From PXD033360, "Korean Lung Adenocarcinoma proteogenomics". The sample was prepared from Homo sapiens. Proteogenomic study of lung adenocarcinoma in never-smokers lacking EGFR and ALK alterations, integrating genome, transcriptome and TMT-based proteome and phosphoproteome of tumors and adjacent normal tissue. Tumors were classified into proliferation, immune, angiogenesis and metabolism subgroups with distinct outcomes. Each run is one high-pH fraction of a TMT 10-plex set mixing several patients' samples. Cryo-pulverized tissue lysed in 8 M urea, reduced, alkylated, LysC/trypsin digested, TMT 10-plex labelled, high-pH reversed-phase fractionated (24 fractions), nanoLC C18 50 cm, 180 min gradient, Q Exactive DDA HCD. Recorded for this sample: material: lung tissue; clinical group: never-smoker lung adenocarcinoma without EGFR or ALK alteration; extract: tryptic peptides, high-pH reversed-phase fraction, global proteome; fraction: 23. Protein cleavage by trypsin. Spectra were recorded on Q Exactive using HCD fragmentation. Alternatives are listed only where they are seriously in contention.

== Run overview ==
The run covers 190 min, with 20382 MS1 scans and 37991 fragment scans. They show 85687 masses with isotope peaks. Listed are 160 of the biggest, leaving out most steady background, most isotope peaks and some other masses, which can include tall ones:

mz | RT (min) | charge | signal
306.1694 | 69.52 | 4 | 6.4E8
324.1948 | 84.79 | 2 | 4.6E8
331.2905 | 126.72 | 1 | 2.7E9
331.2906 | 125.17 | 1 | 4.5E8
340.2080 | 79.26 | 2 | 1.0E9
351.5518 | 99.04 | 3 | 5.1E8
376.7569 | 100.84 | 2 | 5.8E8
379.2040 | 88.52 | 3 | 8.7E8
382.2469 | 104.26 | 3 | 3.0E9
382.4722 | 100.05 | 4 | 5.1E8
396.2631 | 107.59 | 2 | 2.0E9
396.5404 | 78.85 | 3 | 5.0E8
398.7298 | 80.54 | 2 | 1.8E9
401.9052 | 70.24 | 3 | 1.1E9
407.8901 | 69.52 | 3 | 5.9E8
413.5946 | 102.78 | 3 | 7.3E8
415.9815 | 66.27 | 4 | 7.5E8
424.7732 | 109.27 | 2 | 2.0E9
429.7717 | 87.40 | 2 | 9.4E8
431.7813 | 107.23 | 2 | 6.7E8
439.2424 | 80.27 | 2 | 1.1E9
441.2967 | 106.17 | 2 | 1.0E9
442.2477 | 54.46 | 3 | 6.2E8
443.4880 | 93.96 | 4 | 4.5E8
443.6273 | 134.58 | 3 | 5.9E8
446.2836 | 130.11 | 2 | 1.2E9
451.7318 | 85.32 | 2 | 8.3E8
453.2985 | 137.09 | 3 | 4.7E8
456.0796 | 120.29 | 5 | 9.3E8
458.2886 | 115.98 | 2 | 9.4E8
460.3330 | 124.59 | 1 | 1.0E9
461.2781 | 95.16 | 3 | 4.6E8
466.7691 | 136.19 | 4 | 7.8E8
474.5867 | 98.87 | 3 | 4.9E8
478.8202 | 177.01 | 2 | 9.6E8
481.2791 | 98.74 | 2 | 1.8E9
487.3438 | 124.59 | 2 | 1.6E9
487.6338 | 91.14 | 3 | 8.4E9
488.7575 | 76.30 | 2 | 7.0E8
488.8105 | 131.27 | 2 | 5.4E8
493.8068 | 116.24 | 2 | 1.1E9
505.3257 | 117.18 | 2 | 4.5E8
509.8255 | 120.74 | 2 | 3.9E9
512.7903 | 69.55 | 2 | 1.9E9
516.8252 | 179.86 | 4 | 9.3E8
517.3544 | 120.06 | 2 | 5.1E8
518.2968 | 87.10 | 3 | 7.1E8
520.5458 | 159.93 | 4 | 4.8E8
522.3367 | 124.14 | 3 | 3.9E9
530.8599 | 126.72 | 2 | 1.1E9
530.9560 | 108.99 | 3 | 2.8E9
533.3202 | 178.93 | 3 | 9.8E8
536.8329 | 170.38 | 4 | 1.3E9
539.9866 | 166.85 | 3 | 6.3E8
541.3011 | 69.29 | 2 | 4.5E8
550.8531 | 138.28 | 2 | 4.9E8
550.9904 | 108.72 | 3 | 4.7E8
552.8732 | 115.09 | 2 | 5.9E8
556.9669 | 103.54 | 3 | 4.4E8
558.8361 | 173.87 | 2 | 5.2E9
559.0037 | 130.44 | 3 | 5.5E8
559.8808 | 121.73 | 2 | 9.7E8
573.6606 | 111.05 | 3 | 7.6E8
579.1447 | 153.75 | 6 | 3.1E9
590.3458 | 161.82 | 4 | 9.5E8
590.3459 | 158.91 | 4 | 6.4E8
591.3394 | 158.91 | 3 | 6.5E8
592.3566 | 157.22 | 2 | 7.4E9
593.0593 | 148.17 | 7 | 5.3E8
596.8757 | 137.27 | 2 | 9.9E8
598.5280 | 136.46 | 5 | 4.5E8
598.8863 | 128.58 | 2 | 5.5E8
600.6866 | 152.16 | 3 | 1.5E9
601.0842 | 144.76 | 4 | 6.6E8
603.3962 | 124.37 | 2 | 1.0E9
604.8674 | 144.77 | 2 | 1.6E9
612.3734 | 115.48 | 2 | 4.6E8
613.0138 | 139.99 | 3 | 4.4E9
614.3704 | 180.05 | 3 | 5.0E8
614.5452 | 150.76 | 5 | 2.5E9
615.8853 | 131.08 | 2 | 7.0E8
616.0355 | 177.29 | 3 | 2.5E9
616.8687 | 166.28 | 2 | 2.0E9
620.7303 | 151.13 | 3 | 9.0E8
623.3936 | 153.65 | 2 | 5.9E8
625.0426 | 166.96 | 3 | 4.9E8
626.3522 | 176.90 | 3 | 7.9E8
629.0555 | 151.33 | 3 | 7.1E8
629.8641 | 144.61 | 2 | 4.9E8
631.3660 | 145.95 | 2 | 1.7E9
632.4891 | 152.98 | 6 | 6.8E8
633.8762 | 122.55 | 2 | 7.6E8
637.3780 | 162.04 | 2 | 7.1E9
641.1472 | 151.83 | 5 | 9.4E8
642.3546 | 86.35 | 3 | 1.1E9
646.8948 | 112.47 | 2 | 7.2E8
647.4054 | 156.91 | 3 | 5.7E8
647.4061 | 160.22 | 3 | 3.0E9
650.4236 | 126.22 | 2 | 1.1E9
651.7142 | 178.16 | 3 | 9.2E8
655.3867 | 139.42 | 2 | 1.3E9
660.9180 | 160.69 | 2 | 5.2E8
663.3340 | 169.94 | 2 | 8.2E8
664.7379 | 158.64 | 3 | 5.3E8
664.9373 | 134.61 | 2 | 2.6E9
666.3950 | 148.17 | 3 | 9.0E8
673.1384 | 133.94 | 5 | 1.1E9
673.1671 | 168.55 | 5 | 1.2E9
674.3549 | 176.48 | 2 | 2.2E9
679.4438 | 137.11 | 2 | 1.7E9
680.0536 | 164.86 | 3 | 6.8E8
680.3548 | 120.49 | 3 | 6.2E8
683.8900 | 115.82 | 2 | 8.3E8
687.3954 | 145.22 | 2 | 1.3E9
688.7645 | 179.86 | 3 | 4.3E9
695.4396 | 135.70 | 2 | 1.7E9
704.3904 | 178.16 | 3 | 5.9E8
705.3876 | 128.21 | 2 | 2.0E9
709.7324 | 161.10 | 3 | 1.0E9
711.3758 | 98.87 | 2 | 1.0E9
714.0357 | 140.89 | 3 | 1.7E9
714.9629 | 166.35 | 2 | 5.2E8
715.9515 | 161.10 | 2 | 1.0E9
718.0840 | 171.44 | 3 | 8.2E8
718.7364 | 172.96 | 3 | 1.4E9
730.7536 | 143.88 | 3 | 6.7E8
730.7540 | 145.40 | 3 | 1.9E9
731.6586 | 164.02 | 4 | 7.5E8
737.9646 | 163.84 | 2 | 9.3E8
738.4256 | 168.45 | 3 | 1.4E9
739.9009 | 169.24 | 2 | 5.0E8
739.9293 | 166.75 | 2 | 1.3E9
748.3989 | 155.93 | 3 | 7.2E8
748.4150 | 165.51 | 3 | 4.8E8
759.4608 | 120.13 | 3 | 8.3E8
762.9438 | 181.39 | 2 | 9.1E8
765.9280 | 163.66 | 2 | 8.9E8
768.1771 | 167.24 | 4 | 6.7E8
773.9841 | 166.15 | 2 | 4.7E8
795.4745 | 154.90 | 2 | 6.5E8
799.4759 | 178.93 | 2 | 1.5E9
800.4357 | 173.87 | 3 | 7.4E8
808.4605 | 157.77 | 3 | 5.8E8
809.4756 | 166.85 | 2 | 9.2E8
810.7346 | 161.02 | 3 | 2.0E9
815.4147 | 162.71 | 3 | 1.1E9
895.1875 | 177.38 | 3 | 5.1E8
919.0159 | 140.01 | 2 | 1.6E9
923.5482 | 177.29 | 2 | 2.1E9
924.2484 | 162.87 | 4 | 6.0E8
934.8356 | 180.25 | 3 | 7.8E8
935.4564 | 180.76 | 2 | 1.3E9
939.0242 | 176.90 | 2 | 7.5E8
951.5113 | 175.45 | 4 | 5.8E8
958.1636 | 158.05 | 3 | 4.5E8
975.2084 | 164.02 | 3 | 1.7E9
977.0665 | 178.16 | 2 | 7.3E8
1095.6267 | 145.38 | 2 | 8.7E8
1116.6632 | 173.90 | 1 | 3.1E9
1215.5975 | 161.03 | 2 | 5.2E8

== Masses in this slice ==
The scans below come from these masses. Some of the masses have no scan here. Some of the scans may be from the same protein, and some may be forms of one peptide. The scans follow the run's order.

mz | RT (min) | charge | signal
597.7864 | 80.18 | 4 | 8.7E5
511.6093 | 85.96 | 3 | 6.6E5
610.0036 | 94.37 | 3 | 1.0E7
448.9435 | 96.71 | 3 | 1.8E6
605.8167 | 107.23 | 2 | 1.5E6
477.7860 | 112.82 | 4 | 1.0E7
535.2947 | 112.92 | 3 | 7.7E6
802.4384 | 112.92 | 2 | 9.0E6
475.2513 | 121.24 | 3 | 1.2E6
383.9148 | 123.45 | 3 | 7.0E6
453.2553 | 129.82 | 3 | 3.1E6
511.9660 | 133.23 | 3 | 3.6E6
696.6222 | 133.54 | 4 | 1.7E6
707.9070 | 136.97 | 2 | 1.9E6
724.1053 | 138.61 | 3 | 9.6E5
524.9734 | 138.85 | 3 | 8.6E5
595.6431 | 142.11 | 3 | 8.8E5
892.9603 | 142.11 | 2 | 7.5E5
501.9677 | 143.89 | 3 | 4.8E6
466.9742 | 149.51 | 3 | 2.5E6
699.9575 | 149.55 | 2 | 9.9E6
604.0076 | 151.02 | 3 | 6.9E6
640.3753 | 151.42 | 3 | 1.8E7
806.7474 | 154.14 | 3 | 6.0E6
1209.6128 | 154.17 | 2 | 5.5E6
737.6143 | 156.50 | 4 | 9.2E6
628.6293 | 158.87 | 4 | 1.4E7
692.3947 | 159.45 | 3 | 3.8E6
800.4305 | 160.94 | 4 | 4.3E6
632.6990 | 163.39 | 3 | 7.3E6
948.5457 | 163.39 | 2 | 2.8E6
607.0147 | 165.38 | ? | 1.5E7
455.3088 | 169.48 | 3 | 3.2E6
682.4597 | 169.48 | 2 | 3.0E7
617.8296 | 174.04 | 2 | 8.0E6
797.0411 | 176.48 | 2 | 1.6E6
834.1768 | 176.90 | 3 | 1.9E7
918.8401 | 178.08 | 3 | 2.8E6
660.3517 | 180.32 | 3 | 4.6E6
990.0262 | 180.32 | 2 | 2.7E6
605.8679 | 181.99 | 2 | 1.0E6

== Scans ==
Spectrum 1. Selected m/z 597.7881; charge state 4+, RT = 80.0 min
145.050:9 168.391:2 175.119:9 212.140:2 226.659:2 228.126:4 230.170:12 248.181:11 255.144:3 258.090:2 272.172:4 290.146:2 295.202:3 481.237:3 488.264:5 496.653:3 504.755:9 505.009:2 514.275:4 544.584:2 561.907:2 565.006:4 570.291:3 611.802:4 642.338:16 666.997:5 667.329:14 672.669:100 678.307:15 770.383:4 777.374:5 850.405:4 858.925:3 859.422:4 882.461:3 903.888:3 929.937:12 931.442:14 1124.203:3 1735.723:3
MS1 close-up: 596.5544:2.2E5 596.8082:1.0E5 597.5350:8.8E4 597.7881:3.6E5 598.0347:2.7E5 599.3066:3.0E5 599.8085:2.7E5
Fragment matches: -
ID: no reliable match

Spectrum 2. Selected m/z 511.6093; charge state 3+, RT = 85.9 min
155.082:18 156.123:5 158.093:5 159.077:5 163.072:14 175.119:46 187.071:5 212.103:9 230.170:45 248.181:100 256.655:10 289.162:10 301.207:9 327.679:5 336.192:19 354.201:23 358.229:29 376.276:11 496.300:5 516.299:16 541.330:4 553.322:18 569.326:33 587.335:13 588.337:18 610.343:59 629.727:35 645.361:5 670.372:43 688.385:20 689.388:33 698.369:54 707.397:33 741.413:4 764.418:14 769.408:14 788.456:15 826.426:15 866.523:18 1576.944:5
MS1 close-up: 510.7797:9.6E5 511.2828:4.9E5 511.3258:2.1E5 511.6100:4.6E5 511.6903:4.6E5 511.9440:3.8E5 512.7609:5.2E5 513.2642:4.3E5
Fragment matches:
ion	m/z
y1	175.119
y4	496.300
y5	553.322
y6	610.343
y7	707.397
y7++	354.201
y8	764.418
b1	301.207
b2	358.229
b5	569.326
b6	698.369
b7	769.408
b8	826.426
y1-NH3	158.093
a5	541.330
a6	670.372
a7	741.413
int(GP)	155.082
int(GE-CO)	159.077
int(GE)	187.071
int(GPG)	212.103
intact tag	230.170
ID: [TMT6plex]-AGPGGEAGPGGALHR (99%)
Protein: Zinc finger protein 219 (ZNF219, Q9P2Y4)

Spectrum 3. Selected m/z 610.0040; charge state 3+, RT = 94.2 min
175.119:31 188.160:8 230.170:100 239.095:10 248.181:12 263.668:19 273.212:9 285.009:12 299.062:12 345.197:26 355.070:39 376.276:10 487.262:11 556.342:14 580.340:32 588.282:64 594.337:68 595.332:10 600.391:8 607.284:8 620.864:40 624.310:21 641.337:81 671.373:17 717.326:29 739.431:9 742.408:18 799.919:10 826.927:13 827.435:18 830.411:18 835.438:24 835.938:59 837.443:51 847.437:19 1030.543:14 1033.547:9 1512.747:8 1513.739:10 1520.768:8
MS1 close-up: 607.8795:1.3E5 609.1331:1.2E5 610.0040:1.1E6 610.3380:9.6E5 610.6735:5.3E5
Fragment matches:
ion	m/z
y1	175.119
y4	487.262
y6	641.337
y8++	556.342
y9++	620.864
y11++	742.408
b1	345.197
b3	588.282
b4	717.326
b5	830.411
b6++	594.337
b8++	671.373
y6-NH3	624.310
int(ELK[TMT6plex])	600.391
intact tag	230.170
ID: [TMT6plex]-DQDELK[TMT6plex]PGPTNR (99%)
Protein: Scaffold attachment factor B2 (SAFB2, Q14151)

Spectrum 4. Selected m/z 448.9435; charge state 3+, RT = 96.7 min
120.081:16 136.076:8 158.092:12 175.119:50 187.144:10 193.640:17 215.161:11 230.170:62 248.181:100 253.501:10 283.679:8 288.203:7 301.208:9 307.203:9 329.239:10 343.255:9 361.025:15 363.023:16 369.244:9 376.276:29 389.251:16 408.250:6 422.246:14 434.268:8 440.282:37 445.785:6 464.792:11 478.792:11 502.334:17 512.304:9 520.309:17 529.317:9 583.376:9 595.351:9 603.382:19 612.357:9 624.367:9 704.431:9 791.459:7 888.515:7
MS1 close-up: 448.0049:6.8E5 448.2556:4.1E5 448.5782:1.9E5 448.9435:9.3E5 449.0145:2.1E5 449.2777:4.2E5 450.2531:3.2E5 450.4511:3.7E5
Fragment matches:
ion	m/z
y1	175.119
y2	288.203
y3	389.251
y4	502.334
y5	603.382
y6	704.431
y7	791.459
y8	888.515
b1++	193.640
b6++	422.246
b7++	478.792
b8++	529.317
y1-NH3	158.092
b2-NH3	440.282
b4-NH3	624.367
b8-H2O++	520.309
intact tag	230.170
ID: [TMT6plex]-RAPSTTLTLR (99%)
Protein: SH3 and multiple ankyrin repeat domains protein 3 (SHANK3, Q9BYB0)

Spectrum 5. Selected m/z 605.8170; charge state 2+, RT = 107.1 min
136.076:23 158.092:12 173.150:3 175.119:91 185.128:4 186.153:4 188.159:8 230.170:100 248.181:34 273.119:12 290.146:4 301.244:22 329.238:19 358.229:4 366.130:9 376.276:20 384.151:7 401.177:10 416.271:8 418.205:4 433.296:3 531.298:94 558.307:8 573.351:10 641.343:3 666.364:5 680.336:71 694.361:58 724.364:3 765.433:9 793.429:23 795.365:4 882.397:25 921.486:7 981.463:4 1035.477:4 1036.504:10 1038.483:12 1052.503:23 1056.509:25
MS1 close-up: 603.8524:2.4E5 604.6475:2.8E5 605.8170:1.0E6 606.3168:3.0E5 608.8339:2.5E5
Fragment matches:
ion	m/z
y1	175.119
y2	290.146
y3	418.205
y5	680.336
y6	795.365
y7	882.397
b1	329.238
b2	416.271
b3	531.298
b4	694.361
b5	793.429
b6	921.486
y1-NH3	158.092
y2-NH3	273.119
y3-NH3	401.177
a1	301.244
a4	666.364
a5	765.433
int(SDY)	366.130
Imm-Y	136.076
intact tag	230.170
ID: [TMT6plex]-VSDYVQDR (99%)
Protein: tRNA (guanine-N(7)-)-methyltransferase (METTL1, Q9UBP6)

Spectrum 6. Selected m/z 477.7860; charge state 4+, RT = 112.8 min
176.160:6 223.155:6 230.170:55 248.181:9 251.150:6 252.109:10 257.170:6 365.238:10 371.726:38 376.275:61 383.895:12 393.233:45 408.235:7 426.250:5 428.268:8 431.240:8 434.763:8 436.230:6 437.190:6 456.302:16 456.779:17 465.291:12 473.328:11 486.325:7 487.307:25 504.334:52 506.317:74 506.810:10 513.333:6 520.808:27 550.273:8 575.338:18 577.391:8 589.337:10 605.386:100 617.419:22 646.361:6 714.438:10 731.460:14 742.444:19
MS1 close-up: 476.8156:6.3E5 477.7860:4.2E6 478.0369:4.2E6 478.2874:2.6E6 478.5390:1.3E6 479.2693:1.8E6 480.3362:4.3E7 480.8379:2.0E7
Fragment matches:
ion	m/z
y1	376.275
y2	504.334
y3	617.419
y4	731.460
y5++	434.763
b1	393.233
b2	506.317
b3	605.386
b4	742.444
b4++	371.726
b5++	428.268
b6++	456.779
b7++	520.808
b8++	589.337
b9++	646.361
b9+++	431.240
y2-H2O	486.325
y2-NH3	487.307
y4-NH3	714.438
y5-NH3++	426.250
y8-NH3++	575.338
a1	365.238
a3	577.391
int(HL-CO)	223.155
int(HL)	251.150
int(HN)	252.109
int(HLGQ)	436.230
int(GQHN)	437.190
intact tag	230.170
ID: [TMT6plex]-YIVHLGQHNLQK[TMT6plex] (99%)
Protein: Kallikrein-11 (KLK11, Q9UBX7)

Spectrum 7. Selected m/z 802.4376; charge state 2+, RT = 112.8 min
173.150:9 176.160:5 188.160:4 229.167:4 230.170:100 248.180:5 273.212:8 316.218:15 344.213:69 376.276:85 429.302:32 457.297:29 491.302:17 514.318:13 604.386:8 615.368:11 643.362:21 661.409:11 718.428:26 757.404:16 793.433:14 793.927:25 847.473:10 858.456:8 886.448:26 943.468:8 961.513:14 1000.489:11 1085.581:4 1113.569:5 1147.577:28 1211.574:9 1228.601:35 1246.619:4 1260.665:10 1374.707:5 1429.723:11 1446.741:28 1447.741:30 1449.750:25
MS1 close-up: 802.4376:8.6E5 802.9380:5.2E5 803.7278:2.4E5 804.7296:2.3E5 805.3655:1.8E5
Fragment matches:
ion	m/z
y1	376.276
y2	491.302
y3	604.386
y4	661.409
y5	718.428
y6	847.473
y7	961.513
y9	1147.577
y10	1260.665
b1	344.213
b2	457.297
b3	514.318
b4	643.362
b5	757.404
b6	886.448
b7	943.468
b8	1000.489
b9	1113.569
b10	1228.601
b10-NH3	1211.574
a1	316.218
a2	429.302
a4	615.368
a6	858.456
a9	1085.581
p-H2O++	793.433
p-NH3++	793.927
intact tag	230.170
ID: [TMT6plex]-NIGENEGGIDK[TMT6plex] (99%)
Protein: 1,4-alpha-glucan-branching enzyme (GBE1, Q04446)

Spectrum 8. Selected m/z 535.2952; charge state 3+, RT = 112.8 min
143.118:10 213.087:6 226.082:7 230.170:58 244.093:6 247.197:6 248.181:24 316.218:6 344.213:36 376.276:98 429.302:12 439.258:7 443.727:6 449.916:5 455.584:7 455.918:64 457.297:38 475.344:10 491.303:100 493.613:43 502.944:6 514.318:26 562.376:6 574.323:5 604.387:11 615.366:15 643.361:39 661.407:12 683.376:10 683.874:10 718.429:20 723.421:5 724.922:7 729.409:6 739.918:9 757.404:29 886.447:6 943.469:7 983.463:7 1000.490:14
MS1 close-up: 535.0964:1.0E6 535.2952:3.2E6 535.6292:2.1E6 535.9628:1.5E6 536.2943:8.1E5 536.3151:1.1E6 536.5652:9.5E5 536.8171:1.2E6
Same neutral mass as scan 7, in a different charge state and at about the same time. Shared peaks include scan 7's b6, b7, b8, y1, y2, y3, y4 and y5.
Fragment matches:
ion	m/z
y1	376.276
y2	491.303
y3	604.387
y4	661.407
y5	718.429
b1	344.213
b2	457.297
b3	514.318
b4	643.361
b5	757.404
b6	886.447
b7	943.469
b8	1000.490
b8-NH3	983.463
a1	316.218
a2	429.302
a4	615.366
a5	729.409
int(EN-H2O)	226.082
int(EN)	244.093
intact tag	230.170
ID: [TMT6plex]-NIGENEGGIDK[TMT6plex] (99%)
Protein: 1,4-alpha-glucan-branching enzyme (GBE1, Q04446)

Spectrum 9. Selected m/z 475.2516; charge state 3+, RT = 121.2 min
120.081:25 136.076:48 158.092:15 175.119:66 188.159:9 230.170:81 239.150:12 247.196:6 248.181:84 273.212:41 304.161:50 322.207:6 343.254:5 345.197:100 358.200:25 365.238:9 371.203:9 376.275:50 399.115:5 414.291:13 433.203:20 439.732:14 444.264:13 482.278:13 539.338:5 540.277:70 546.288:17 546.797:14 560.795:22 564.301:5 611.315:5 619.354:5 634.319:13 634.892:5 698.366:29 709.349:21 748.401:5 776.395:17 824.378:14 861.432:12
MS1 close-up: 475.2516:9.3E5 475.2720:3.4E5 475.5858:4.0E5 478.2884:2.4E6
Fragment matches:
ion	m/z
y1	175.119
y2	304.161
y3	433.203
y4	546.288
y5	709.349
y6	824.378
y8++	540.277
b1	345.197
b2	444.264
b4++	358.200
b5++	439.732
b7++	560.795
y1-NH3	158.092
b4-NH3	698.366
b5-NH3	861.432
int(VRD)	371.203
Imm-Y	136.076
intact tag	230.170
ID: [TMT6plex]-DVRDYLEER (99%)
Protein: Selenocysteine lyase (SCLY, Q96I15)

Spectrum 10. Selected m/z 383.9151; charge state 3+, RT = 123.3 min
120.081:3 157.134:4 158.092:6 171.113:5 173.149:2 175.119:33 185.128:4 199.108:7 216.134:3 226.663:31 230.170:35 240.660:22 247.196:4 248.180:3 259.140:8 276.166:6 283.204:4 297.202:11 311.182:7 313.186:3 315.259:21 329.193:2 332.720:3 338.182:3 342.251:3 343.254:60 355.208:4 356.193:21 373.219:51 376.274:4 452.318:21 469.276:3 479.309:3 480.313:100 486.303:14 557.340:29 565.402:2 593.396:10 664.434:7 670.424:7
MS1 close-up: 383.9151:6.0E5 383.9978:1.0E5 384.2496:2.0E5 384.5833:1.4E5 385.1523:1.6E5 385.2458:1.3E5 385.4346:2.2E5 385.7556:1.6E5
Fragment matches:
ion	m/z
y1	175.119
y2	276.166
y3	373.219
y4	486.303
y5	557.340
y6	670.424
b1	343.254
b2	480.313
b2++	240.660
b3	593.396
b3++	297.202
b4	664.434
b4++	332.720
y1-NH3	158.092
y2-NH3	259.140
y3-H2O	355.208
y3-NH3	356.193
y4-NH3	469.276
b7-H2O++	479.309
a1	315.259
a2	452.318
a3	565.402
int(LA-CO)	157.134
int(PT-CO)	171.113
int(LA)	185.128
int(PT)	199.108
intact tag	230.170
ID: [TMT6plex]-LHLAIPTR (99%)
Protein: GTP-binding protein 4 (GTPBP4, Q9BZE4)

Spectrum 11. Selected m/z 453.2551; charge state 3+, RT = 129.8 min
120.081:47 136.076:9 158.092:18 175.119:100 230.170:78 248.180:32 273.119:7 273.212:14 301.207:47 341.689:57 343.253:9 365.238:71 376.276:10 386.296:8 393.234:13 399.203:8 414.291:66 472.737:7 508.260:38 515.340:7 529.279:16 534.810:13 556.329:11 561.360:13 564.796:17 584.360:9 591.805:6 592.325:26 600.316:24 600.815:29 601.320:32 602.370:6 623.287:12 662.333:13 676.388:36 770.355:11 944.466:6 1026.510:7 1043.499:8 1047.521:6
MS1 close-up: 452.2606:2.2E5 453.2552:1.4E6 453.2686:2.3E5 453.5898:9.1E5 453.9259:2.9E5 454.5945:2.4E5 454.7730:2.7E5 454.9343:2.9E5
Fragment matches:
ion	m/z
y1	175.119
y5++	341.689
y6++	399.203
y8++	529.279
b1	301.207
b3	561.360
b4	676.388
b8++	592.325
y1-NH3	158.092
y4-H2O	508.260
a1	273.212
Imm-F	120.081
intact tag	230.170
ID: [TMT6plex]-AFLDRVDHR (55%); [TMT6plex]-AFLDRVHDR (25%); [TMT6plex]-ALFDRVDHR (5%)
Protein: Craniofacial development protein 1 (CFDP1, Q9UEE9), if the peptide is right

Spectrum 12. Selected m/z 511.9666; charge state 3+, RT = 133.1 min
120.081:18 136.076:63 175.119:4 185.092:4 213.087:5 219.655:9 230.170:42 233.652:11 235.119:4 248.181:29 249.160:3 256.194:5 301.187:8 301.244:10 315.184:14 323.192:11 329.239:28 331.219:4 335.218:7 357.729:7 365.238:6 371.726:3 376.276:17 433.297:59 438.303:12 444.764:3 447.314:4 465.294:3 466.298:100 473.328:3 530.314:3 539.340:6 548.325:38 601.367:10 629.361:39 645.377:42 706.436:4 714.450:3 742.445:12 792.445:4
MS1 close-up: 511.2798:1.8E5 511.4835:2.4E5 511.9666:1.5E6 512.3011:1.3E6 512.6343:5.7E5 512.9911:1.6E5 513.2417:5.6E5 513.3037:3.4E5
Fragment matches:
ion	m/z
y1	376.276
y2	433.297
y3	548.325
y4	645.377
y4++	323.192
y5	792.445
b1	329.239
b2	466.298
b2++	233.652
b3	629.361
b3++	315.184
b4	742.445
b4++	371.726
y3-H2O	530.314
a1	301.244
a2	438.303
a3	601.367
a4	714.450
int(PD-CO)	185.092
int(PD)	213.087
Imm-F	120.081
Imm-Y	136.076
intact tag	230.170
ID: [TMT6plex]-VHYLFPDGK[TMT6plex] (99%)
Protein: Protein DPCD (DPCD, Q9BVM2)

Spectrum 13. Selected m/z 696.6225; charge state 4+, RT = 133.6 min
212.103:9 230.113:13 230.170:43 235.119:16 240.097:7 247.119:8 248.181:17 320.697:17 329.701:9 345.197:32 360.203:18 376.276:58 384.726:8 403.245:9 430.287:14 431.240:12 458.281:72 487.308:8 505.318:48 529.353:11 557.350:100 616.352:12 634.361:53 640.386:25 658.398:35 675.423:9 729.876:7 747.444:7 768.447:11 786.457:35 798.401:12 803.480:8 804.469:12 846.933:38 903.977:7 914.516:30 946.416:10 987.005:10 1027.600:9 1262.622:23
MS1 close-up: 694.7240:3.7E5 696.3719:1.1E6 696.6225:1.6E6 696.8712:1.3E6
Fragment matches:
ion	m/z
y1	376.276
y2	505.318
y3	634.361
y4	747.444
y5	804.469
y9	1262.622
b1	345.197
b2	458.281
b3	557.350
b4	658.398
b5	786.457
b6	914.516
b7	1027.600
y2-H2O	487.308
y3-H2O	616.352
b4-H2O	640.386
b5-H2O	768.447
a2	430.287
a3	529.353
int(TQ-H2O)	212.103
int(TQ)	230.113
int(PH)	235.119
intact tag	230.170
ID: [TMT6plex]-DLVTQQLPHLM[Oxidation]PSNC[Carbamidomethyl]GLEEK[TMT6plex] (90%)
Protein: Protein S100-A14 (S100A14, Q9HCY8)

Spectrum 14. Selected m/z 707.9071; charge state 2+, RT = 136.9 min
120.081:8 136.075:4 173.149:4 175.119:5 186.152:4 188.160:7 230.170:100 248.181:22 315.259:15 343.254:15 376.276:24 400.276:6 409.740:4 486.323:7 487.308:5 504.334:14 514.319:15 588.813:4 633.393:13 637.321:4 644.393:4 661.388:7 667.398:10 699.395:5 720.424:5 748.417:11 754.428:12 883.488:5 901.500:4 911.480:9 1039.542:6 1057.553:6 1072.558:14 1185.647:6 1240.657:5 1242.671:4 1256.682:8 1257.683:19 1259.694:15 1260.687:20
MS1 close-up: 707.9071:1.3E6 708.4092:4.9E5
Fragment matches:
ion	m/z
y1	376.276
y2	504.334
y3	667.398
y4	754.428
y5	901.500
y7	1072.558
b1	343.254
b2	400.276
b3	514.319
b4	661.388
b5	748.417
b6	911.480
b7	1039.542
y2-NH3	487.308
y5-H2O	883.488
a1	315.259
a3	486.323
a4	633.393
a5	720.424
p-NH3++	699.395
Imm-F	120.081
Imm-Y	136.075
intact tag	230.170
ID: [TMT6plex]-LGNFSYQK[TMT6plex] (99%)
Protein: Pseudouridylate synthase 7 homolog (PUS7, Q96PZ0)

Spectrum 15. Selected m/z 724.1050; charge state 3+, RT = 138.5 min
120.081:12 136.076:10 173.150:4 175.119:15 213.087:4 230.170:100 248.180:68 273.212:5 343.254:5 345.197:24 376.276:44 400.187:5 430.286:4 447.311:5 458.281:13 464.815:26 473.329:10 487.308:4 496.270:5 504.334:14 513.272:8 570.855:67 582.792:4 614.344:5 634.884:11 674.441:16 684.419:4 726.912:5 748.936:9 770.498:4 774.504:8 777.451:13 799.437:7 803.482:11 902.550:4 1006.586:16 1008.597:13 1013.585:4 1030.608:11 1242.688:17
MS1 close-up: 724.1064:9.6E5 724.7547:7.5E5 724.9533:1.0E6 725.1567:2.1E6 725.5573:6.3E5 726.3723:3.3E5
Fragment matches:
ion	m/z
y1	376.276
y2	504.334
y4	674.441
y5	803.482
y6	902.550
y7	1030.608
y9	1242.688
b1	345.197
b2	458.281
b4++	464.815
b6++	570.855
b7++	634.884
b8++	684.419
b9++	748.936
b10++	777.451
y2-NH3	487.308
y7-NH3	1013.585
a2	430.286
int(PD)	213.087
intact tag	230.170
ID: [TMT6plex]-DLLK[TMT6plex]PDQVEGIQK[TMT6plex] (99%)
Protein: Kinectin (KTN1, Q86UP2)

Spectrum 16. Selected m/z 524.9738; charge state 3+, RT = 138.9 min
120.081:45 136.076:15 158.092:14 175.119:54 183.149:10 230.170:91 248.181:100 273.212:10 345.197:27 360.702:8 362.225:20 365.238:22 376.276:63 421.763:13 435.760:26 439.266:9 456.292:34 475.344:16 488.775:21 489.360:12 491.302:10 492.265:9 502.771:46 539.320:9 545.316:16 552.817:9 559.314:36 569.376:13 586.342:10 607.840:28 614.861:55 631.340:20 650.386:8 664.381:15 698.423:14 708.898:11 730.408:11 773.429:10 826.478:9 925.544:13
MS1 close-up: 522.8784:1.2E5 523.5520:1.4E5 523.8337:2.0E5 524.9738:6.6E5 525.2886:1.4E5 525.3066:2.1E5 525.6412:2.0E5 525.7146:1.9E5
Fragment matches:
ion	m/z
y1	175.119
y4	456.292
y5	569.376
y6	698.423
y7	826.478
y8	925.544
y10++	614.861
b1	345.197
b2	492.265
b6++	502.771
b7++	559.314
b8++	607.840
b9++	664.381
y1-NH3	158.092
y4-NH3	439.266
b3-NH3	631.340
b4-NH3	730.408
Imm-F	120.081
intact tag	230.170
ID: [TMT6plex]-DFRVQELPLAR (99%)
Protein: Nuclear transcription factor Y subunit gamma (NFYC, Q13952)

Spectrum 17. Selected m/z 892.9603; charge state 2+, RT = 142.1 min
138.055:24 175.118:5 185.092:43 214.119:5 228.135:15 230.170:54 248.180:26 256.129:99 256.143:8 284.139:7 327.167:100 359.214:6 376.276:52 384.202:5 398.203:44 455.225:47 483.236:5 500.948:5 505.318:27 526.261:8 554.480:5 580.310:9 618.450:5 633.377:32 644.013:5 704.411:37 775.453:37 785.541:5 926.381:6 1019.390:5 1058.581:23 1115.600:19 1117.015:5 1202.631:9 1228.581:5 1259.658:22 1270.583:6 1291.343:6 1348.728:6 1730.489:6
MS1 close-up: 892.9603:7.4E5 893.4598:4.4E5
Fragment matches:
ion	m/z
y1	376.276
y2	505.318
y3	633.377
y4	704.411
y5	775.453
y7	1058.581
y8	1115.600
y9	1202.631
y10	1259.658
b2	185.092
b3	256.129
b4	327.167
b5	398.203
b6	455.225
b7	526.261
a3	228.135
int(AAA)	214.119
int(PW-CO)	256.143
int(PW)	284.139
intact tag	230.170
ID: [Acetyl]-AAAAAGAGSGPWAAQEK[TMT6plex] (99%)
Protein: Vacuolar fusion protein CCZ1 homolog (CCZ1, P86791)

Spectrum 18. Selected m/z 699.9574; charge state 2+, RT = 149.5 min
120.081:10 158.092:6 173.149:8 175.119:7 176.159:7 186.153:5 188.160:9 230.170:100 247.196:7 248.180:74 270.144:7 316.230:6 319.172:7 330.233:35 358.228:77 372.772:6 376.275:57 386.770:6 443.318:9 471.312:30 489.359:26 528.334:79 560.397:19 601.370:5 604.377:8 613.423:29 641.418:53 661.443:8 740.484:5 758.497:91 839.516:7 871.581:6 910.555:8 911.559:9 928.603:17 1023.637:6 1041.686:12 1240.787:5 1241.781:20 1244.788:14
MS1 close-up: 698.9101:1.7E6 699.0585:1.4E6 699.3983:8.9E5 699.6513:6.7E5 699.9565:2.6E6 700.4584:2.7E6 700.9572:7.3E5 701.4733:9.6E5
Fragment matches:
ion	m/z
y1	376.275
y2	489.359
y3	560.397
y4	661.443
y5	758.497
y6	871.581
y7	928.603
y8	1041.686
b1	358.228
b2	471.312
b3	528.334
b4	641.418
b6	839.516
b7	910.555
b8	1023.637
y5-H2O	740.484
a1	330.233
a2	443.318
a4	613.423
int(PTA)	270.144
intact tag	230.170
ID: [TMT6plex]-QLGLPTALK[TMT6plex] (99%)
Protein: mRNA turnover protein 4 homolog (MRTO4, Q9UKD2)

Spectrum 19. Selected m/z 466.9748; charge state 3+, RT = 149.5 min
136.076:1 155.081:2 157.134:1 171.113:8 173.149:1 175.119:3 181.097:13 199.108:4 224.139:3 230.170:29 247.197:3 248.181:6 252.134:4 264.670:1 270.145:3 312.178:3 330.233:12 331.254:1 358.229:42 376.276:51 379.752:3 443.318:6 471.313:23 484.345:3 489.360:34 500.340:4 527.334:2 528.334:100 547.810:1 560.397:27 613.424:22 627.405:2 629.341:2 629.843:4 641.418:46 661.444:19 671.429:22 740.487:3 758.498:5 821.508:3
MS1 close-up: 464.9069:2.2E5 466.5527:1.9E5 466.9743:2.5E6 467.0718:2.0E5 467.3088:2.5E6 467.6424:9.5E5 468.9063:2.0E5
Same neutral mass as scan 18, at another charge and at about the same time. Shared peaks include scan 18's b2, b3, b4, y1, y2, y3, y4 and y5.
Fragment matches:
ion	m/z
y1	376.276
y2	489.360
y3	560.397
y4	661.444
y5	758.498
y5++	379.752
b1	358.229
b2	471.313
b3	528.334
b4	641.418
y5-H2O	740.487
b6-H2O	821.508
a1	330.233
a2	443.318
a3	500.340
a4	613.424
int(LG)	171.113
int(PT-H2O)	181.097
int(PT)	199.108
int(PTA-H2O)	252.134
int(PTA)	270.145
intact tag	230.170
ID: [TMT6plex]-QLGLPTALK[TMT6plex] (99%)
Protein: mRNA turnover protein 4 homolog (MRTO4, Q9UKD2)

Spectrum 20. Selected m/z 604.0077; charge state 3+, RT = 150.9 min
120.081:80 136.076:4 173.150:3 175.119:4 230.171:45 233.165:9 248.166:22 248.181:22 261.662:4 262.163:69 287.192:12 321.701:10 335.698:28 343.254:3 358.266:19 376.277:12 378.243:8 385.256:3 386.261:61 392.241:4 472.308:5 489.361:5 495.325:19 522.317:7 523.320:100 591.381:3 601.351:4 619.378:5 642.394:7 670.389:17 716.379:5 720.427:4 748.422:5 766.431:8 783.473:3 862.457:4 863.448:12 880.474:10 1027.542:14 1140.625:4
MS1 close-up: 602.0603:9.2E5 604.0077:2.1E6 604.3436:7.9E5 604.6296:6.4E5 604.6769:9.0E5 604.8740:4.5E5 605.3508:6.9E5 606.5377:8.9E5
Fragment matches:
ion	m/z
y4	766.431
y5	880.474
y6	1027.542
y7	1140.625
b1	287.192
b2	386.261
b3	523.320
b3++	262.163
b4	670.389
b4++	335.698
b5	783.473
b5++	392.241
y4-H2O	748.422
y5-H2O	862.457
y5-NH3	863.448
a2	358.266
a3	495.325
a4	642.394
int(NK[TMT6plex])	472.308
int(NK[TMT6plex]E)	601.351
int(FNK[TMT6plex])	619.378
Imm-F	120.081
intact tag	230.171
ID: [TMT6plex]-GVHFIFNK[TMT6plex]ENF (98%)
Protein: NADPH oxidase 2 (CYBB, P04839)

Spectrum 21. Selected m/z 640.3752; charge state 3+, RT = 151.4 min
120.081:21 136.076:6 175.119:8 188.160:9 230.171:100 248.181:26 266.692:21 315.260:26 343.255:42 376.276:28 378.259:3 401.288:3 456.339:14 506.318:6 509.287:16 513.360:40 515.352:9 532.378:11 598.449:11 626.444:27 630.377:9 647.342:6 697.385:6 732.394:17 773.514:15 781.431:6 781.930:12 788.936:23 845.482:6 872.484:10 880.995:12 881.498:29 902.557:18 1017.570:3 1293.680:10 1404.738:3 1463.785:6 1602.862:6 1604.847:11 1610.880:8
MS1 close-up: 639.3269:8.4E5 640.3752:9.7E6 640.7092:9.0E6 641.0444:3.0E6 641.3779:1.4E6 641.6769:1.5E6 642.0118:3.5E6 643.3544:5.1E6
Fragment matches:
ion	m/z
y1	376.276
y2	532.378
y2++	266.692
y6	1017.570
y6++	509.287
y8	1293.680
y8++	647.342
y10	1463.785
y10++	732.394
y11++	788.936
b1	343.255
b2	456.339
b3	513.360
b4	626.444
b5	773.514
b6	902.557
y2-NH3	515.352
y3-NH3	630.377
y5-NH3	872.484
a1	315.260
a4	598.449
Imm-F	120.081
intact tag	230.171
ID: [TMT6plex]-LLGIFEQNQDRK[TMT6plex] (99%)
Protein: Diphosphoinositol polyphosphate phosphohydrolase NUDT4B (NUDT4B, A0A024RBG1) (or a close relative)

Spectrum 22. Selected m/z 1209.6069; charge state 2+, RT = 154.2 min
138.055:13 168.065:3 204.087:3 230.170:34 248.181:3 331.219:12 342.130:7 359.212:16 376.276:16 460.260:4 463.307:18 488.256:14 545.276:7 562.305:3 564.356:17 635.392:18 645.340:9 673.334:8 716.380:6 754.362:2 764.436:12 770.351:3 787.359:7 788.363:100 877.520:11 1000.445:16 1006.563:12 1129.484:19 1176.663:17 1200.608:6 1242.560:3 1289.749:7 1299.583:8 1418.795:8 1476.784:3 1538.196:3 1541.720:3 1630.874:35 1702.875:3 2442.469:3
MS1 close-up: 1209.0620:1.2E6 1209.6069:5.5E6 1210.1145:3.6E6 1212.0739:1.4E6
Fragment matches:
ion	m/z
y1	376.276
y2	463.307
y3	564.356
y4	635.392
y5	764.436
y6	877.520
y7	1006.563
y9	1176.663
y10	1289.749
y11	1418.795
y13	1630.874
b1	359.212
b2	488.256
b3	545.276
b4	673.334
b5	788.363
b7	1000.445
b8	1129.484
b9	1242.560
b10	1299.583
b12	1541.720
b5-H2O	770.351
a1	331.219
a2	460.260
a4	645.340
p-H2O++	1200.608
int(PDE)	342.130
intact tag	230.170
ID: [TMT6plex]-EEGQDPDEIGIELEATSK[TMT6plex] (90%)
Protein: Scaffold attachment factor B2 (SAFB2, Q14151)

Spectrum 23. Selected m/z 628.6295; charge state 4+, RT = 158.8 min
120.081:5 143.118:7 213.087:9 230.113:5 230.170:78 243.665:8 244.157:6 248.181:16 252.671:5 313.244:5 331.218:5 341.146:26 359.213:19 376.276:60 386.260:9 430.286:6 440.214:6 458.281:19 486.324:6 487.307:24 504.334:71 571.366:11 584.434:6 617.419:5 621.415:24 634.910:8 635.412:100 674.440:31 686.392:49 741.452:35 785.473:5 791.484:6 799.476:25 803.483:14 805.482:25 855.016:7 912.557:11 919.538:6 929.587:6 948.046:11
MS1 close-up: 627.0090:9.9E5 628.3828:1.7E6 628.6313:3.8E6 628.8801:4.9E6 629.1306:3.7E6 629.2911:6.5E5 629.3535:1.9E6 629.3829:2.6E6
Compared with scan 15, the neutral mass is about 341.20 Da heavier. Shared peaks include that scan's y1, y2, y4 and y5. Shifted by that mass, divided by the ion's charge: scan 15's b1 to 686.392 (b4 here), b2 to 799.476 (b5 here), b4++ to 635.412 (b7++ here), b6++ to 741.452 (b9++ here), b7++ to 805.482 (b10++ here).
Fragment matches:
ion	m/z
y1	376.276
y2	504.334
y2++	252.671
y3	617.419
y4	674.440
y5	803.483
b1	359.213
b2	458.281
b3	571.366
b4	686.392
b5	799.476
b6	912.557
b7++	635.412
b9++	741.452
b10++	805.482
b11++	855.016
b12++	919.538
b13++	948.046
y2-H2O	486.324
y2-NH3	487.307
y2-NH3++	244.157
y5-H2O	785.473
a1	331.218
a2	430.286
int(PD)	213.087
int(PDQ)	341.146
int(PDQV)	440.214
int(LLK[TMT6plex])	584.434
intact tag	230.170
ID: [TMT6plex]-EVIDLLK[TMT6plex]PDQVEGIQK[TMT6plex] (99%)
Protein: Kinectin (KTN1, Q86UP2)

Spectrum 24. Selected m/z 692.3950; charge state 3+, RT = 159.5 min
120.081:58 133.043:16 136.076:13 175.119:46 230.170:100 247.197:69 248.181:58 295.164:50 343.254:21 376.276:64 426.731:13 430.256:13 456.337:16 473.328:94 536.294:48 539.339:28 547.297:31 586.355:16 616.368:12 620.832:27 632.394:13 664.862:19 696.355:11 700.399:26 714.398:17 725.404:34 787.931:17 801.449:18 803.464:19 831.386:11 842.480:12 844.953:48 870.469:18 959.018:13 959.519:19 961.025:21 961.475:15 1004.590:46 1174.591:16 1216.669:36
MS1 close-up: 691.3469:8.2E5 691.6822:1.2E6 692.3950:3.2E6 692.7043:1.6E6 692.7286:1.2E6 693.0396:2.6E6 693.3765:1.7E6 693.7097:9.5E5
Fragment matches:
ion	m/z
y1	175.119
y9	1004.590
y11	1216.669
b1	343.254
b2	456.337
b3	616.368
b5++	430.256
b7++	536.294
b10++	664.862
b11++	714.398
b12++	787.931
b13++	844.953
b5-NH3	842.480
Imm-F	120.081
Imm-C(cam)	133.043
intact tag	230.170
ID: [TMT6plex]-LIC[Carbamidomethyl]SRPDSGLVFNVLR (99%)
Protein: Semaphorin-4D (SEMA4D, Q92854)

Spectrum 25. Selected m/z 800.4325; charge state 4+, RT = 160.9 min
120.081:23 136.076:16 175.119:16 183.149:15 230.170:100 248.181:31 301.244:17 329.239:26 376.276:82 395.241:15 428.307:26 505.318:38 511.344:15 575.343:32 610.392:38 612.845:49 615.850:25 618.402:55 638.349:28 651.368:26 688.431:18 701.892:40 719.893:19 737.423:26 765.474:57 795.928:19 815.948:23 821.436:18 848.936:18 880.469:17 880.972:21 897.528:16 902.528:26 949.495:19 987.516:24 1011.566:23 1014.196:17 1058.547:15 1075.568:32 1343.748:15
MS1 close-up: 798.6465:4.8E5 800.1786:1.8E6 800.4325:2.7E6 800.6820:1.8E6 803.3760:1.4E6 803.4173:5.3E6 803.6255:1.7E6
Fragment matches:
ion	m/z
y1	376.276
y2	505.318
y3	618.402
y4	765.474
y5	902.528
y9	1343.748
b1	329.239
b2	428.307
b3	575.343
b4	688.431
b8	1075.568
b3-CH4SO	511.344
b7-CH4SO	897.528
b8-CH4SO	1011.566
b8-NH3	1058.547
a1	301.244
Imm-F	120.081
intact tag	230.170
ID: [TMT6plex]-VVM[Oxidation]ITGDNPLTAC[Carbamidomethyl]HVAQELHFIEK[TMT6plex] as its M+2 isotope (90%)
Protein: Endoplasmic reticulum transmembrane helix translocase (ATP13A1, Q9HD20)

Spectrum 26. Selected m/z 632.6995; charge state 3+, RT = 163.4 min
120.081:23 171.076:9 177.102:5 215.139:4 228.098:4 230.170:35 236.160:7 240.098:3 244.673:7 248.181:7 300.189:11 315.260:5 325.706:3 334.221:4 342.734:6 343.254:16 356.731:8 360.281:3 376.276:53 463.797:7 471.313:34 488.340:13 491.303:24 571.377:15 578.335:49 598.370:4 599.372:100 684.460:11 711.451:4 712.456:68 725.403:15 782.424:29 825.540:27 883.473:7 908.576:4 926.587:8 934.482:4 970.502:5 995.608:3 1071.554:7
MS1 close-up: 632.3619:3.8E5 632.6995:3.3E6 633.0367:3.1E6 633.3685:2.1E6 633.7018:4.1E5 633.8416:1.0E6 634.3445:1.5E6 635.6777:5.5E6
Fragment matches:
ion	m/z
y1	376.276
y2	491.303
y3	578.335
y4	725.403
y5	782.424
y6	883.473
y7	970.502
y8	1071.554
b1	343.254
b2	471.313
b3	599.372
b4	712.456
b5	825.540
b6	926.587
b6-H2O	908.576
b7-H2O	995.608
a1	315.260
a3	571.377
a4	684.460
int(LT)	215.139
Imm-F	120.081
intact tag	230.170
ID: [TMT6plex]-IQQILTSTGFSDK[TMT6plex] (99%)
Protein: Dimethyladenosine transferase (DIMT1, Q9UNQ2)

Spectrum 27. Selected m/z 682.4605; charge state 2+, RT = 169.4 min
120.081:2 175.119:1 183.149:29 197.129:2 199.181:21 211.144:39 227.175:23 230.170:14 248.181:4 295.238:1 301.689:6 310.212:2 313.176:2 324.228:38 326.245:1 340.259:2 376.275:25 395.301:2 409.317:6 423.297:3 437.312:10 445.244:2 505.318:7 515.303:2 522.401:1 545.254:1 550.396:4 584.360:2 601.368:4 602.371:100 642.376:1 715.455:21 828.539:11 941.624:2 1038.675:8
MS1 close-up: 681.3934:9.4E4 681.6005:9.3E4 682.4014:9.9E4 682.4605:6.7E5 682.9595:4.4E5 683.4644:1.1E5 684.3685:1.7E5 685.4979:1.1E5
Fragment matches:
ion	m/z
y1	376.275
y2	505.318
y3	602.371
y4	715.455
y5	828.539
y6	941.624
y7	1038.675
b2	227.175
b3	326.245
b4	423.297
y3-H2O	584.360
a2	199.181
a4	395.301
int(PI-CO)	183.149
int(VP)	197.129
int(PI)	211.144
int(LVP)	310.212
int(PIL)	324.228
int(ILL)	340.259
int(PILL)	437.312
intact tag	230.170
ID: LLVPILLPEK[TMT6plex] (99%)
Protein: Mannose-P-dolichol utilization defect 1 protein (MPDU1, O75352)

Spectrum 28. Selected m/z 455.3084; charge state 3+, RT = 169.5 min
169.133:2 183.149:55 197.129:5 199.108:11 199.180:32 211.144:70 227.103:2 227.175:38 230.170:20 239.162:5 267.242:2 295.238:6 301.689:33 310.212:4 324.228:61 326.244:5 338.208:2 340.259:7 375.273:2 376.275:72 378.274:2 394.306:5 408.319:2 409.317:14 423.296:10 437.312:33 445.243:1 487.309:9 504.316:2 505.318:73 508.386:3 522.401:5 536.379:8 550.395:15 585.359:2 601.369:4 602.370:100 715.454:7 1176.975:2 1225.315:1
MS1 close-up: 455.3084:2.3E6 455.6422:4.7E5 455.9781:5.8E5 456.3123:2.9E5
The same neutral mass as scan 27, at another charge and at about the same time. The peaks in common include scan 27's b2, b3, b4, y1, y2, y3 and y4.
Fragment matches:
ion	m/z
y1	376.275
y2	505.318
y3	602.370
y3++	301.689
y4	715.454
b2	227.175
b3	326.244
b4	423.296
b5	536.379
y2-H2O	487.309
a2	199.180
a5	508.386
int(VP-CO)	169.133
int(PI-CO)	183.149
int(VP)	197.129
int(PE-CO)	199.108
int(PI)	211.144
int(PE)	227.103
int(LVP)	310.212
int(PIL)	324.228
int(ILL)	340.259
int(PILL)	437.312
intact tag	230.170
ID: LLVPILLPEK[TMT6plex] (99%)
Protein: Mannose-P-dolichol utilization defect 1 protein (MPDU1, O75352)

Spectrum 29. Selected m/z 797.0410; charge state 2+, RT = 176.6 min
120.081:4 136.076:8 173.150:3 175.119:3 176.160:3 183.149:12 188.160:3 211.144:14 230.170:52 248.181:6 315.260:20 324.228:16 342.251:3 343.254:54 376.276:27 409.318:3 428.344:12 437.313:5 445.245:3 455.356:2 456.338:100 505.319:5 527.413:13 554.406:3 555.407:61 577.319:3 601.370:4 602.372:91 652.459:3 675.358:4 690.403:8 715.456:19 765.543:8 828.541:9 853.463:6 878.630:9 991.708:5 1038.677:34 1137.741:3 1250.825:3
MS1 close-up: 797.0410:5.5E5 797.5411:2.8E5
Compared with scan 27, the neutral mass is about 229.16 Da heavier. Recurring here: scan 27's y1, y2, y3, y4, y5 and y7. Moved by the same mass: scan 27's b2 to 456.338, b3 to 555.407, b4 to 652.459.
Fragment matches:
ion	m/z
y1	376.276
y2	505.319
y3	602.372
y4	715.456
y5	828.541
y7	1038.677
y8	1137.741
y9	1250.825
b1	343.254
b2	456.338
b3	555.407
b4	652.459
b5	765.543
b6	878.630
b7	991.708
a1	315.260
a2	428.344
a3	527.413
int(PI-CO)	183.149
int(PI)	211.144
int(PIL)	324.228
int(PILL)	437.313
intact tag	230.170
ID: [TMT6plex]-LLVPILLPEK[TMT6plex] (99%)
Protein: Mannose-P-dolichol utilization defect 1 protein (MPDU1, O75352)

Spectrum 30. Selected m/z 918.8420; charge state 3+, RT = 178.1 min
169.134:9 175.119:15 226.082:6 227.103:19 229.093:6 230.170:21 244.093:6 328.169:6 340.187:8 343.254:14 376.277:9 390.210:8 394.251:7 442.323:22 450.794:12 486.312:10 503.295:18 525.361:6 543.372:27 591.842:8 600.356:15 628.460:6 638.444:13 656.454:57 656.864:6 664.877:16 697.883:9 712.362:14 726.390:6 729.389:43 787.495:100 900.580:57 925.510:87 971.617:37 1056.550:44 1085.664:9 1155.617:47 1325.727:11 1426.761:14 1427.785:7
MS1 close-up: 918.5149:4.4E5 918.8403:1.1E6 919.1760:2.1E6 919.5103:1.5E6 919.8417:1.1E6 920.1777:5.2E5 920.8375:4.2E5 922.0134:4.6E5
Fragment matches:
ion	m/z
y1	175.119
y3	390.210
y4	503.295
y6	729.389
y8	925.510
y9	1056.550
y10	1155.617
y12	1325.727
y13	1426.761
b1	343.254
b2	442.323
b3	543.372
b4	656.454
b5	787.495
b6	900.580
b7	971.617
b8	1085.664
y6-NH3	712.362
b3-H2O	525.361
b4-H2O	638.444
a4	628.460
int(NE-H2O)	226.082
int(PE)	227.103
int(NN)	229.093
int(NE)	244.093
int(VMP)	328.169
int(PEI)	340.187
intact tag	230.170
ID: [TMT6plex]-LVTIMLANNETGIVMPVPEISQR (99%)
Protein: Selenocysteine lyase (SCLY, Q96I15)

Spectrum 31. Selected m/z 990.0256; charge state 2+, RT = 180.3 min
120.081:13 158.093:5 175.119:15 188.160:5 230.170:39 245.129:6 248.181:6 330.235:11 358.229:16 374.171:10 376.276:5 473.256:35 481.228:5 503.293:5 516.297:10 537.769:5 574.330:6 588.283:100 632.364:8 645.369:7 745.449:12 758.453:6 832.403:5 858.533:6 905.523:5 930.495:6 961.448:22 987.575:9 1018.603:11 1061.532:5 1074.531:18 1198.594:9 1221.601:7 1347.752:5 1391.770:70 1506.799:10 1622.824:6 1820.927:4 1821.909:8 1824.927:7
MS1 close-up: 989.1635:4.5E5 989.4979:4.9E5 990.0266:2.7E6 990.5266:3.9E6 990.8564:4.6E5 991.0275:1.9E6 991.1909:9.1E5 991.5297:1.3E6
Fragment matches:
ion	m/z
y1	175.119
y4	503.293
y5	574.330
y6	645.369
y7	758.453
y8	905.523
y9	1018.603
y12	1391.770
y13	1506.799
b1	358.229
b2	473.256
b3	588.283
b5	832.403
b6	961.448
b7	1074.531
b8	1221.601
y1-NH3	158.093
a1	330.235
int(PF)	245.129
int(PFE)	374.171
Imm-F	120.081
intact tag	230.170
ID: [TMT6plex]-QDDPFELFIAATNIR (99%)
Protein: RNA cytidine acetyltransferase (NAT10, Q9H0A0)

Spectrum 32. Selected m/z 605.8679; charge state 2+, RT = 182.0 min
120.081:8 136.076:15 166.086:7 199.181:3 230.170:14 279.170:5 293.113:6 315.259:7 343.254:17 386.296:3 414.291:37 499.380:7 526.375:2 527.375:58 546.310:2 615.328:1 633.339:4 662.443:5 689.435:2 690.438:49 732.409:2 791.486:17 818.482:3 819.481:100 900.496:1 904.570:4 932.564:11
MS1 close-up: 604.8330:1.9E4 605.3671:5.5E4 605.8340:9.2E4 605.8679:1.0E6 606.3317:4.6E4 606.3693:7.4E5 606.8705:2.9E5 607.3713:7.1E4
Fragment matches:
ion	m/z
y1	166.086
y2	279.170
b1	343.254
b2	414.291
b3	527.375
b4	690.438
b5	819.481
b6	932.564
a1	315.259
a2	386.296
a3	499.380
a4	662.443
a5	791.486
a6	904.570
int(YE)	293.113
Imm-F	120.081
Imm-Y	136.076
intact tag	230.170
ID: [TMT6plex]-IAIYELLF (99%)
Protein: Small ribosomal subunit protein eS10 (RPS10, P46783)

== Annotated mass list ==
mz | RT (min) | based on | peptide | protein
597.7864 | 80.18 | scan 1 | unassigned | -
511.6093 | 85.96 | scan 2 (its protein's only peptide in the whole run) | [TMT6plex]-AGPGGEAGPGGALHR | ZNF219 (rests on one peptide)
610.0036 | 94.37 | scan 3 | [TMT6plex]-DQDELK[TMT6plex]PGPTNR | SAFB2
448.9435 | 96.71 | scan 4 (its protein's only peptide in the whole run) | [TMT6plex]-RAPSTTLTLR | SHANK3 (rests on one peptide)
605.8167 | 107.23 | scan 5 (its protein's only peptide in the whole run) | [TMT6plex]-VSDYVQDR | METTL1 (rests on one peptide)
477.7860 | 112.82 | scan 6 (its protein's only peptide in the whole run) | [TMT6plex]-YIVHLGQHNLQK[TMT6plex] | KLK11 (rests on one peptide)
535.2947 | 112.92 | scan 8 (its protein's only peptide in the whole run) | [TMT6plex]-NIGENEGGIDK[TMT6plex] | GBE1 (rests on one peptide)
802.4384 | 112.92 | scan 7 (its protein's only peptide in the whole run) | [TMT6plex]-NIGENEGGIDK[TMT6plex] | GBE1 (rests on one peptide)
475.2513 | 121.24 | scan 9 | [TMT6plex]-DVRDYLEER | SCLY
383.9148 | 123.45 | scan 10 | [TMT6plex]-LHLAIPTR | GTPBP4
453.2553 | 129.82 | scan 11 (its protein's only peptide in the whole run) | [TMT6plex]-AFLDRVDHR (uncertain) | CFDP1, if the peptide is right (rests on one peptide)
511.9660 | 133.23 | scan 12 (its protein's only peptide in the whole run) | [TMT6plex]-VHYLFPDGK[TMT6plex] | DPCD (rests on one peptide)
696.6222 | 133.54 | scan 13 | [TMT6plex]-DLVTQQLPHLM[Oxidation]PSNC[Carbamidomethyl]GLEEK[TMT6plex] | S100A14
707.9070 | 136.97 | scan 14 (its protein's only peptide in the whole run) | [TMT6plex]-LGNFSYQK[TMT6plex] | PUS7 (rests on one peptide)
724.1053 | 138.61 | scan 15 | [TMT6plex]-DLLK[TMT6plex]PDQVEGIQK[TMT6plex] | KTN1
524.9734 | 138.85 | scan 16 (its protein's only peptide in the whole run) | [TMT6plex]-DFRVQELPLAR | NFYC (rests on one peptide)
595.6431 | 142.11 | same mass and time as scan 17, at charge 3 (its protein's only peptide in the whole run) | [Acetyl]-AAAAAGAGSGPWAAQEK[TMT6plex] | CCZ1 (rests on one peptide)
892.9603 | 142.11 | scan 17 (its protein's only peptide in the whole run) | [Acetyl]-AAAAAGAGSGPWAAQEK[TMT6plex] | CCZ1 (rests on one peptide)
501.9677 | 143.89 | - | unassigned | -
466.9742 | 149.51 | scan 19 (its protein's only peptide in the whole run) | [TMT6plex]-QLGLPTALK[TMT6plex] | MRTO4 (rests on one peptide)
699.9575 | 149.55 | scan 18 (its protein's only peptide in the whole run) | [TMT6plex]-QLGLPTALK[TMT6plex] | MRTO4 (rests on one peptide)
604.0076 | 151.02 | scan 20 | [TMT6plex]-GVHFIFNK[TMT6plex]ENF | CYBB
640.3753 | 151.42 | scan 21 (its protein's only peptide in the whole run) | [TMT6plex]-LLGIFEQNQDRK[TMT6plex] | NUDT4B (or a close relative) (rests on one peptide)
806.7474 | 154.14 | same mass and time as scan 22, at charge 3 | [TMT6plex]-EEGQDPDEIGIELEATSK[TMT6plex] | SAFB2
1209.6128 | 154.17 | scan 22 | [TMT6plex]-EEGQDPDEIGIELEATSK[TMT6plex] | SAFB2
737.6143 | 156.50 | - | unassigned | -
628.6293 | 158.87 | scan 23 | [TMT6plex]-EVIDLLK[TMT6plex]PDQVEGIQK[TMT6plex] | KTN1
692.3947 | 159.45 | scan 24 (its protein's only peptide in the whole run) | [TMT6plex]-LIC[Carbamidomethyl]SRPDSGLVFNVLR | SEMA4D (rests on one peptide)
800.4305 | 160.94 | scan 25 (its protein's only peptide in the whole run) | [TMT6plex]-VVM[Oxidation]ITGDNPLTAC[Carbamidomethyl]HVAQELHFIEK[TMT6plex] as its M+2 isotope | ATP13A1 (rests on one peptide)
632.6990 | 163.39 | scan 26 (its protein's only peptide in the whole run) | [TMT6plex]-IQQILTSTGFSDK[TMT6plex] | DIMT1 (rests on one peptide)
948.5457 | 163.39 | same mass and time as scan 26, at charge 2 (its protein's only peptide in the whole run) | [TMT6plex]-IQQILTSTGFSDK[TMT6plex] | DIMT1 (rests on one peptide)
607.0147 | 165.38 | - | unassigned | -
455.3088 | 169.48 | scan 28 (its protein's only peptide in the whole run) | LLVPILLPEK[TMT6plex] | MPDU1 (rests on one peptide)
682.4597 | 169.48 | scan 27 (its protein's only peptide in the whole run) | LLVPILLPEK[TMT6plex] | MPDU1 (rests on one peptide)
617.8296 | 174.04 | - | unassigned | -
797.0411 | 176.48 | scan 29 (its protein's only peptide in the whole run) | [TMT6plex]-LLVPILLPEK[TMT6plex] | MPDU1 (rests on one peptide)
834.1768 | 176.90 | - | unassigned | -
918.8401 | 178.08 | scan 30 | [TMT6plex]-LVTIMLANNETGIVMPVPEISQR | SCLY
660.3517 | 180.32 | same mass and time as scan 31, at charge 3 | [TMT6plex]-QDDPFELFIAATNIR | NAT10
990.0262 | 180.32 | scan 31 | [TMT6plex]-QDDPFELFIAATNIR | NAT10
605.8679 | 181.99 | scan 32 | [TMT6plex]-IAIYELLF | RPS10

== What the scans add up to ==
- Scans 3 and 22: 2 peptides of Scaffold attachment factor B2 (SAFB2, Q14151). These scans cover residues 66-83 and 546-557 of its 953 residues.
- Scans 9 and 30: 2 peptides of Selenocysteine lyase (SCLY, Q96I15). These scans cover residues 190-212 and 325-333 of its 445 residues.
- Scans 15 and 23: 2 peptides of Kinectin (KTN1, Q86UP2). These scans cover residues 250-265 of its 1357 residues.